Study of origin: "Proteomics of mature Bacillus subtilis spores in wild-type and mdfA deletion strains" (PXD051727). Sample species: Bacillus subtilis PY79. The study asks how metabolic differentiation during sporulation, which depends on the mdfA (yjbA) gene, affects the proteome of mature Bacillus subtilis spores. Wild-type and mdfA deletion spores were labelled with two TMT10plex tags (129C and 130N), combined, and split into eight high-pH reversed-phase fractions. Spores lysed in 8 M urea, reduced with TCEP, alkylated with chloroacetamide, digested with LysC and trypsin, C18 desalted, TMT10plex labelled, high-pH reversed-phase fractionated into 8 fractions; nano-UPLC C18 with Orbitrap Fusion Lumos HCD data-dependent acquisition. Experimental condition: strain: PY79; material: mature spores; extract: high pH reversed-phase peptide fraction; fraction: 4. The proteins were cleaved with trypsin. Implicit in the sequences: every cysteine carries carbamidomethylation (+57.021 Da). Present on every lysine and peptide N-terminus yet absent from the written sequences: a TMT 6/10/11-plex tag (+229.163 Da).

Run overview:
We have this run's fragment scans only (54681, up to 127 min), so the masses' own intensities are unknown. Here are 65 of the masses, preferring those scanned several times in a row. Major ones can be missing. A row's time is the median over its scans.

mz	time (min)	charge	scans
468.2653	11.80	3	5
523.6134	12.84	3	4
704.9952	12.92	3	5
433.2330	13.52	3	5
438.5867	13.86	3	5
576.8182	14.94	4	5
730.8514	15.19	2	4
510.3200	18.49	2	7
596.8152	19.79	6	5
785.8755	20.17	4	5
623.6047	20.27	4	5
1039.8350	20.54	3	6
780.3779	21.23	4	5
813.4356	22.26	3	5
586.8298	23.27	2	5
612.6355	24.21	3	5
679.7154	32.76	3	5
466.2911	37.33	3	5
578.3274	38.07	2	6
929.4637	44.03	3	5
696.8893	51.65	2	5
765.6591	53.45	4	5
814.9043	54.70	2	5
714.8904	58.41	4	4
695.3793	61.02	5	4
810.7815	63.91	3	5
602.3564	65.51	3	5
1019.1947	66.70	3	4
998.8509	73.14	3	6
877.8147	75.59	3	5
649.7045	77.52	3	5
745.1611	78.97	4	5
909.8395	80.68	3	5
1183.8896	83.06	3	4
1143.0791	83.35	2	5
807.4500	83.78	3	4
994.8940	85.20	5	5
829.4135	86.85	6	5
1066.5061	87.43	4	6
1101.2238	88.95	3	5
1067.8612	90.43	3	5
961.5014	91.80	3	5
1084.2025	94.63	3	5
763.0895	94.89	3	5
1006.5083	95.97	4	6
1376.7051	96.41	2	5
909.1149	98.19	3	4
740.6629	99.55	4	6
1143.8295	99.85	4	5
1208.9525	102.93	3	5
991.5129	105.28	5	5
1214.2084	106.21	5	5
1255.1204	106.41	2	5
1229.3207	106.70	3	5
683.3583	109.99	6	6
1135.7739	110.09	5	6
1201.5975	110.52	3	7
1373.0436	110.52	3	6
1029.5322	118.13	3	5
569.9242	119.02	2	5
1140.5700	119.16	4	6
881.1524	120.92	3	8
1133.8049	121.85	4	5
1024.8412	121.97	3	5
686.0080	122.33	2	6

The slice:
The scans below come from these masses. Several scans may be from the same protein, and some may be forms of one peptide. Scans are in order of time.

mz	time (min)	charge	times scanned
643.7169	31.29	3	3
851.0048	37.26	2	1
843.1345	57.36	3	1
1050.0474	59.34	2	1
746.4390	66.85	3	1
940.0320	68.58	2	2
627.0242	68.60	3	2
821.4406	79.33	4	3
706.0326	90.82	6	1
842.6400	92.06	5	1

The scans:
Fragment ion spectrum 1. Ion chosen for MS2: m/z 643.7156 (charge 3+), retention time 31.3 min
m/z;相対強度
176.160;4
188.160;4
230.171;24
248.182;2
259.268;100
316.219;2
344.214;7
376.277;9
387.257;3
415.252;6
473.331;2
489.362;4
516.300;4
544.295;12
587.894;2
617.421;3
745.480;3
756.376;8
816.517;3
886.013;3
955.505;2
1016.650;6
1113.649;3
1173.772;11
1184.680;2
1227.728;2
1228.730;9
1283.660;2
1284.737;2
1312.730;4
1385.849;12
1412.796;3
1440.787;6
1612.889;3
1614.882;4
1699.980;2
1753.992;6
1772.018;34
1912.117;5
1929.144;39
Interpretation: NAEPDKAQQIK
Probability correct: 0.99
From: FMN-dependent NADH:quinone oxidoreductase 2 (azoR2, O32224)
Marked peaks:
- 376.28: y1
- 489.36: y2
- 617.42: y3
- 745.48: y4
- 816.52: y5
- 1173.77: y6
- 1385.85: y8
- 344.21: b1
- 415.25: b2
- 544.30: b3
- 756.38: b5
- 1184.68: b7
- 1312.73: b8
- 1440.79: b9
- 316.22: a1
- 387.26: a2
- 516.30: a3
- 1284.74: a8
- 1412.80: a9
- 1929.14: prec
- 230.17: intact tag

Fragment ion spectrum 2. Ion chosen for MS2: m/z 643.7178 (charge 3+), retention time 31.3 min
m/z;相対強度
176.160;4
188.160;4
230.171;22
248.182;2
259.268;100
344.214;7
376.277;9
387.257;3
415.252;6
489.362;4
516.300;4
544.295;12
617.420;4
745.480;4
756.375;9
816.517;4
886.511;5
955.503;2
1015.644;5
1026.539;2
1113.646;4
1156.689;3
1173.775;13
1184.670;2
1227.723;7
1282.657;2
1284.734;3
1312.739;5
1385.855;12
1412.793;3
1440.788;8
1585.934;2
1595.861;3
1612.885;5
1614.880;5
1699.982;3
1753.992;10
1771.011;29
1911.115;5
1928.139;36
Same precursor as scan 1 and at about the same time. Recurring here: scan 1's b9, y1, y2, y3, y4, y5, y6 and y8.
Interpretation: NAEPDKAQQIK
Probability correct: 0.99
From: FMN-dependent NADH:quinone oxidoreductase 2 (azoR2, O32224)
Marked peaks:
- 376.28: y1
- 489.36: y2
- 617.42: y3
- 745.48: y4
- 816.52: y5
- 1173.78: y6
- 1385.86: y8
- 1585.93: y10
- 344.21: b1
- 415.25: b2
- 544.30: b3
- 756.38: b5
- 1184.67: b7
- 1312.74: b8
- 1440.79: b9
- 387.26: a2
- 516.30: a3
- 1284.73: a8
- 1412.79: a9
- 230.17: intact tag

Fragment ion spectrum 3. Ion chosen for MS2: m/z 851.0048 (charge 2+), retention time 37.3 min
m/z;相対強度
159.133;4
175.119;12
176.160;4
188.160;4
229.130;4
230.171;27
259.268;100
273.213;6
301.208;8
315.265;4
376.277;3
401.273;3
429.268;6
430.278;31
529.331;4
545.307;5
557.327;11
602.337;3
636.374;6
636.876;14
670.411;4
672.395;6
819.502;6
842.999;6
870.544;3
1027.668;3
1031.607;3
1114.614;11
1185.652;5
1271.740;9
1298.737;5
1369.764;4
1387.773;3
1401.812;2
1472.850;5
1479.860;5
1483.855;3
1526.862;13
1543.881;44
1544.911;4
Interpretation: AQQIKEDAIAR
Probability correct: 0.99
From: FMN-dependent NADH:quinone oxidoreductase 2 (azoR2, O32224)
Marked peaks:
- 175.12: y1
- 430.28: y4
- 545.31: y5
- 1031.61: y7
- 636.88: y9(2+)
- 301.21: b1
- 429.27: b2
- 557.33: b3
- 670.41: b4
- 1027.67: b5
- 1271.74: b7
- 636.37: b7(2+)
- 229.13: y2-NH3
- 273.21: a1
- 401.27: a2
- 529.33: a3
- 602.34: KED internal
- 230.17: intact tag

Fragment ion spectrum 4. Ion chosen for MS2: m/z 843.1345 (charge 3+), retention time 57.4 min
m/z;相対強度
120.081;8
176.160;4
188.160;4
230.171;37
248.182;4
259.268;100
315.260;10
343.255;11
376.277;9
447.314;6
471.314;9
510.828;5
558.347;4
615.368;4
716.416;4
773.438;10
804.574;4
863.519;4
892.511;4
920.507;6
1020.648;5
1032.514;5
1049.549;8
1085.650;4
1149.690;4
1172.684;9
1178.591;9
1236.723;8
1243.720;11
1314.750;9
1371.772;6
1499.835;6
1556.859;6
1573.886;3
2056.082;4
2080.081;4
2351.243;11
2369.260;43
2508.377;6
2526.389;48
Interpretation: LQSGTGFEELSESEKAK
Probability correct: 0.99
From: FMN-dependent NADH:quinone oxidoreductase 2 (azoR2, O32224)
Marked peaks:
- 376.28: y1
- 447.31: y2
- 804.57: y3
- 1020.65: y5
- 510.83: y5(2+)
- 1149.69: y6
- 1236.72: y7
- 343.26: b1
- 471.31: b2
- 558.35: b3
- 615.37: b4
- 716.42: b5
- 773.44: b6
- 920.51: b7
- 1049.55: b8
- 1178.59: b9
- 1032.51: b8-NH3
- 315.26: a1
- 892.51: a7
- 120.08: immonium F
- 230.17: intact tag
Probably mixed in: KQNQQSAAGQGQFGTEFASETNAQQVR, 4+, precursor 842.93. Ions: b5 1085.65, b6 1172.68, b7 1243.72, b8 1314.75, b9 1371.77, b10 1499.84, b11 1556.86

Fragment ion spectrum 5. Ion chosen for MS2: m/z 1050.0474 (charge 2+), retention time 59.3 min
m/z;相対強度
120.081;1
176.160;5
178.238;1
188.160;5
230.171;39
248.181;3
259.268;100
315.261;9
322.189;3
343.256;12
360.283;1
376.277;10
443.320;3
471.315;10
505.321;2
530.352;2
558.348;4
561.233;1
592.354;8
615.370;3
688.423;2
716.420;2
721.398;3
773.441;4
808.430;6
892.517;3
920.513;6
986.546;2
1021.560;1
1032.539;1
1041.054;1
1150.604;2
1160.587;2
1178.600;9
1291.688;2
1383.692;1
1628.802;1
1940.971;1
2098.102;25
Against scan 4, this peptide measures about 428.30 Da lighter. Shared peaks include that scan's b2, b3, b4, b5, b6, b7, b9 and y1. Moved by the same mass: that scan's y5 to 592.35 (y3 here), y6 to 721.40 (y4 here), y7 to 808.43 (y5 here).
Interpretation: LQSGTGFEELSESEK
Probability correct: 0.99
From: FMN-dependent NADH:quinone oxidoreductase 2 (azoR2, O32224)
Marked peaks:
- 376.28: y1
- 505.32: y2
- 592.35: y3
- 721.40: y4
- 808.43: y5
- 1383.69: y10
- 1628.80: y13
- 343.26: b1
- 471.32: b2
- 558.35: b3
- 615.37: b4
- 716.42: b5
- 773.44: b6
- 920.51: b7
- 1178.60: b9
- 1291.69: b10
- 1160.59: b9-H2O
- 315.26: a1
- 443.32: a2
- 530.35: a3
- 688.42: a5
- 892.52: a7
- 1150.60: a9
- 1041.05: prec-H2O(2+)
- 120.08: immonium F
- 230.17: intact tag

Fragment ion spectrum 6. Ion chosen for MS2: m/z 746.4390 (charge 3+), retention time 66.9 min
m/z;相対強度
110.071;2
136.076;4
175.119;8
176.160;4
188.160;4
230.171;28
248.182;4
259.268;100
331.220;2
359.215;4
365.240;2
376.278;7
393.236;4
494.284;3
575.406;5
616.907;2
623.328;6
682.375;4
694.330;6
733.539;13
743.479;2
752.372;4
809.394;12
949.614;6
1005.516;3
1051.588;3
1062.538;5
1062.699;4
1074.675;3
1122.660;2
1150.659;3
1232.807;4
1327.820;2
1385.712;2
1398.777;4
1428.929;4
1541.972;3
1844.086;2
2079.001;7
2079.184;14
Interpretation: YTEQ[Deamidated]GPVGLLTDKK
Probability correct: 0.99
From: FMN-dependent NADH:quinone oxidoreductase 2 (azoR2, O32224)
Marked peaks:
- 376.28: y1
- 733.54: y2
- 949.61: y4
- 1062.70: y5
- 1232.81: y7
- 616.91: y7(2+)
- 1428.93: y9
- 743.48: y10(2+)
- 393.24: b1
- 494.28: b2
- 623.33: b3
- 752.37: b4
- 809.39: b5
- 1005.52: b7
- 1062.54: b8
- 365.24: a1
- 136.08: immonium Y
- 230.17: intact tag

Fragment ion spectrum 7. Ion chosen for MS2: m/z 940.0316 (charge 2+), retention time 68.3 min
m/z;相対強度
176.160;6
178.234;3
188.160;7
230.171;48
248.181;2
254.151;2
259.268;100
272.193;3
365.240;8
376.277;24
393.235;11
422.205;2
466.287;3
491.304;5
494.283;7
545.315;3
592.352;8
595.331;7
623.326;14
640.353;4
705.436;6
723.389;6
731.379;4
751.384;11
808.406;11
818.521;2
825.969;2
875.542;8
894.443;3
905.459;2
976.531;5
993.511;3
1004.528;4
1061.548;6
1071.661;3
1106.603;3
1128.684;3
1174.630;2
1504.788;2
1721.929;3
Compared with scan 6, the neutral mass is about 358.25 Da lighter. Shared peaks include that scan's b1, b2, b3 and y1.
Interpretation: YTEQGPVGLLTDK
Probability correct: 0.99
From: FMN-dependent NADH:quinone oxidoreductase 2 (azoR2, O32224)
Marked peaks:
- 376.28: y1
- 491.30: y2
- 592.35: y3
- 705.44: y4
- 818.52: y5
- 875.54: y6
- 1071.66: y8
- 1128.68: y9
- 393.24: b1
- 494.28: b2
- 623.33: b3
- 751.38: b4
- 808.41: b5
- 905.46: b6
- 1004.53: b7
- 1061.55: b8
- 1174.63: b9
- 365.24: a1
- 466.29: a2
- 595.33: a3
- 723.39: a4
- 976.53: a7
- 254.15: GPV internal
- 230.17: intact tag

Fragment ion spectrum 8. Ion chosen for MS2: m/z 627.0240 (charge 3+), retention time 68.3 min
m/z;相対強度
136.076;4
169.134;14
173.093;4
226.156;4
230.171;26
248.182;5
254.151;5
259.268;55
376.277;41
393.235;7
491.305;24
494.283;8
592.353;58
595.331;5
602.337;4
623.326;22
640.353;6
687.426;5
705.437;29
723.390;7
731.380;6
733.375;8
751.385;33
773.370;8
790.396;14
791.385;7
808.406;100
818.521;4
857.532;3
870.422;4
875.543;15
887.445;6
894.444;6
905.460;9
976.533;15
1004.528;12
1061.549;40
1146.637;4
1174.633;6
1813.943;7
The same neutral mass as scan 7, in a different charge state and at about the same time. Shared peaks include scan 7's b8, b9, y1, y2, y3, y4, y5 and y6.
Interpretation: YTEQGPVGLLTDK
Probability correct: 0.99
From: FMN-dependent NADH:quinone oxidoreductase 2 (azoR2, O32224)
Marked peaks:
- 376.28: y1
- 491.31: y2
- 592.35: y3
- 705.44: y4
- 818.52: y5
- 875.54: y6
- 393.24: b1
- 494.28: b2
- 623.33: b3
- 751.39: b4
- 808.41: b5
- 905.46: b6
- 1004.53: b7
- 1061.55: b8
- 1174.63: b9
- 687.43: y4-H2O
- 857.53: y6-H2O
- 733.38: b4-H2O
- 790.40: b5-H2O
- 791.39: b5-NH3
- 887.45: b6-H2O
- 595.33: a3
- 723.39: a4
- 976.53: a7
- 1146.64: a9
- 254.15: GPV internal
- 136.08: immonium Y
- 230.17: intact tag

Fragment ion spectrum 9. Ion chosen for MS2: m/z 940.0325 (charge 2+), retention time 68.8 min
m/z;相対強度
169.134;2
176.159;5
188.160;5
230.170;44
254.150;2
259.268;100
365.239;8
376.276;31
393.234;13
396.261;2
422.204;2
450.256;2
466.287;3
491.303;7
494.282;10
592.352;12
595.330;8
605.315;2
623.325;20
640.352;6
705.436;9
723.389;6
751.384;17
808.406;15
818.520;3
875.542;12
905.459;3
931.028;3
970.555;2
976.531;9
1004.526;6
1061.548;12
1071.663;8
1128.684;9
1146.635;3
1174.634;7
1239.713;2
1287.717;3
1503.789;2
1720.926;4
The same neutral mass as scan 8, at another charge and at about the same time. Shared peaks include that scan's b8, b9, y1, y2, y3, y4, y5 and y6.
Interpretation: YTEQGPVGLLTDK
Probability correct: 0.99
From: FMN-dependent NADH:quinone oxidoreductase 2 (azoR2, O32224)
Marked peaks:
- 376.28: y1
- 491.30: y2
- 592.35: y3
- 705.44: y4
- 818.52: y5
- 875.54: y6
- 1071.66: y8
- 1128.68: y9
- 393.23: b1
- 494.28: b2
- 623.33: b3
- 751.38: b4
- 808.41: b5
- 905.46: b6
- 1004.53: b7
- 1061.55: b8
- 1174.63: b9
- 1287.72: b10
- 1503.79: b12
- 1239.71: y10-NH3
- 605.32: b3-H2O
- 365.24: a1
- 466.29: a2
- 595.33: a3
- 723.39: a4
- 976.53: a7
- 1146.64: a9
- 931.03: prec-H2O(2+)
- 254.15: GPV internal
- 230.17: intact tag

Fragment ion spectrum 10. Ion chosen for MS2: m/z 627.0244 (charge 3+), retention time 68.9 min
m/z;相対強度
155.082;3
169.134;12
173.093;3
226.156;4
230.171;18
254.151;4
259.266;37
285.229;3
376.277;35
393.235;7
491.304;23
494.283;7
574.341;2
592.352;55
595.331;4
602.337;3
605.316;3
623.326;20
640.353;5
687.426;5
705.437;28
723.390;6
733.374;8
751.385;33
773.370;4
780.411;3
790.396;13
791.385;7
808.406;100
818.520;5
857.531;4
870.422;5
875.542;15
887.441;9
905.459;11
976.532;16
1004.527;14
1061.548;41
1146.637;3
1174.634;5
The same neutral mass as scan 9, in a different charge state and at about the same time. Shared peaks include that scan's b8, b9, y1, y2, y3, y4, y5 and y6.
Interpretation: YTEQGPVGLLTDK
Probability correct: 0.99
From: FMN-dependent NADH:quinone oxidoreductase 2 (azoR2, O32224)
Marked peaks:
- 376.28: y1
- 491.30: y2
- 592.35: y3
- 705.44: y4
- 818.52: y5
- 875.54: y6
- 393.24: b1
- 494.28: b2
- 623.33: b3
- 751.39: b4
- 808.41: b5
- 905.46: b6
- 1004.53: b7
- 1061.55: b8
- 1174.63: b9
- 574.34: y3-H2O
- 687.43: y4-H2O
- 857.53: y6-H2O
- 605.32: b3-H2O
- 733.37: b4-H2O
- 790.40: b5-H2O
- 791.39: b5-NH3
- 887.44: b6-H2O
- 595.33: a3
- 723.39: a4
- 780.41: a5
- 976.53: a7
- 1146.64: a9
- 155.08: GP internal
- 254.15: GPV internal
- 230.17: intact tag

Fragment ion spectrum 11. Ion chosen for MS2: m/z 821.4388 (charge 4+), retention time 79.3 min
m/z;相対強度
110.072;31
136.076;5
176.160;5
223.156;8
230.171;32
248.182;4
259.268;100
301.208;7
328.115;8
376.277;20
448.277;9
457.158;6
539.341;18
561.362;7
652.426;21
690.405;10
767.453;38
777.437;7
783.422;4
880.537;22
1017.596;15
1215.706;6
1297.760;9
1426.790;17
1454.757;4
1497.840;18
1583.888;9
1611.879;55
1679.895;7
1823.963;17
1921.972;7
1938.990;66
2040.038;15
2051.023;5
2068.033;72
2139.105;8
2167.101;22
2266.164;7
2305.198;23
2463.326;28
Interpretation: AFIESYKEANPN[Deamidated]DEVVHIDLYK
Probability correct: 0.85
From: FMN-dependent NADH:quinone oxidoreductase 2 (azoR2, O32224)
Marked peaks:
- 376.28: y1
- 539.34: y2
- 652.43: y3
- 767.45: y4
- 880.54: y5
- 1017.60: y6
- 301.21: b1
- 448.28: b2
- 561.36: b3
- 690.41: b4
- 777.44: b5
- 1297.76: b7
- 1426.79: b8
- 1497.84: b9
- 1611.88: b10
- 1823.96: b12
- 1938.99: b13
- 2068.03: b14
- 2167.10: b15
- 2266.16: b16
- 1921.97: b13-NH3
- 2051.02: b14-NH3
- 1583.89: a10
- 2040.04: a14
- 2139.11: a15
- 328.12: PN[Deamidated]D internal
- 457.16: PN[Deamidated]DE internal
- 110.07: immonium H
- 136.08: immonium Y
- 230.17: intact tag

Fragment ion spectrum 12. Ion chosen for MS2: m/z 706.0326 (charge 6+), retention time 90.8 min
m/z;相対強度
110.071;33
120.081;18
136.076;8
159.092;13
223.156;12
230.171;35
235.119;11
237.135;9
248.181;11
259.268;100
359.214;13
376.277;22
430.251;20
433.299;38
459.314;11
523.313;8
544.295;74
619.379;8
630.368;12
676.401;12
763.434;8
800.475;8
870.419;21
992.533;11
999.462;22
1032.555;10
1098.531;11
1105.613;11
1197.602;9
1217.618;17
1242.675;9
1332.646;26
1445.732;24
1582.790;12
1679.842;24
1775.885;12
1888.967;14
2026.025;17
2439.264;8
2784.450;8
Interpretation: EANPNDEVVHIDLYKENIPHIDADVFSGWGK + a sodium ion in place of a proton (+21.982 Da) (site open)
Probability correct: 0.90
From: FMN-dependent NADH:quinone oxidoreductase 2 (azoR2, O32224)
Marked peaks:
- 376.28: y1
- 433.30: y2
- 619.38: y3
- 676.40: y4
- 763.43: y5
- 1217.62: y9
- 1332.65: y10
- 1445.73: y11
- 1582.79: y12
- 1679.84: y13
- 2784.45: y20
- 359.21: b1
- 430.25: b2
- 544.30: b3
- 870.42: b6
- 999.46: b7
- 1098.53: b8
- 1197.60: b9
- 2439.26: b17
- 1775.89: y14-NH3
- 1888.97: y15-H2O
- 235.12: PH internal
- 237.14: VH internal
- 110.07: immonium H
- 120.08: immonium F
- 136.08: immonium Y
- 159.09: immonium W
- 230.17: intact tag

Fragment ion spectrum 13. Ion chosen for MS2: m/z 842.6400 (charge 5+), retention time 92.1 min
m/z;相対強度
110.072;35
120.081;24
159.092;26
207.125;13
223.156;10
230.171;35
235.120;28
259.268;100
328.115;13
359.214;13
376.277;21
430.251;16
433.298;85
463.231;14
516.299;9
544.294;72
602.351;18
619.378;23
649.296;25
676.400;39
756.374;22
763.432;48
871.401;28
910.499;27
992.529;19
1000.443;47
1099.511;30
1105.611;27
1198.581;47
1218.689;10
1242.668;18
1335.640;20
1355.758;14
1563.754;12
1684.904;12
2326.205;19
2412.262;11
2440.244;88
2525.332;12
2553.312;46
Against scan 12, this peptide measures about 21.99 Da lighter. The peaks in common include that scan's b1, b2, b3, y1, y2, y3, y4 and y5.
Interpretation: EANPNDEVVHIDLYKENIPHIDADVFSGWGK
Probability correct: 0.90
From: FMN-dependent NADH:quinone oxidoreductase 2 (azoR2, O32224)
Marked peaks:
- 376.28: y1
- 433.30: y2
- 619.38: y3
- 676.40: y4
- 763.43: y5
- 910.50: y6
- 359.21: b1
- 430.25: b2
- 544.29: b3
- 602.35: y3-NH3
- 516.30: a3
- 207.13: PH-CO internal
- 235.12: PH internal
- 463.23: PHID internal
- 649.30: PHIDAD internal
- 110.07: immonium H
- 120.08: immonium F
- 159.09: immonium W
- 230.17: intact tag

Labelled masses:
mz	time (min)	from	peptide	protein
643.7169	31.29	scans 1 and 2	NAEPDKAQQIK	azoR2
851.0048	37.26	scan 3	AQQIKEDAIAR	azoR2
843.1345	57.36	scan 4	LQSGTGFEELSESEKAK	azoR2
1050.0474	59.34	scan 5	LQSGTGFEELSESEK	azoR2
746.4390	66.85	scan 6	YTEQ[Deamidated]GPVGLLTDKK	azoR2
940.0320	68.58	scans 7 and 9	YTEQGPVGLLTDK	azoR2
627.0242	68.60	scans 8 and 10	YTEQGPVGLLTDK	azoR2
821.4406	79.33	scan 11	AFIESYKEANPN[Deamidated]DEVVHIDLYK	azoR2
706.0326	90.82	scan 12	EANPNDEVVHIDLYKENIPHIDADVFSGWGK with a sodium ion in place of a proton (+21.982 Da) (unlocalised)	azoR2
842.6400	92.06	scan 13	EANPNDEVVHIDLYKENIPHIDADVFSGWGK	azoR2

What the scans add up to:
- Scans 1, 2, 3, 4, 5, 6, 7, 8, 9, 10, 11, 12 and 13: 8 peptides of FMN-dependent NADH:quinone oxidoreductase 2 (azoR2, O32224). These scans cover residues 25-79, 127-140 and 187-203 of its 211 residues.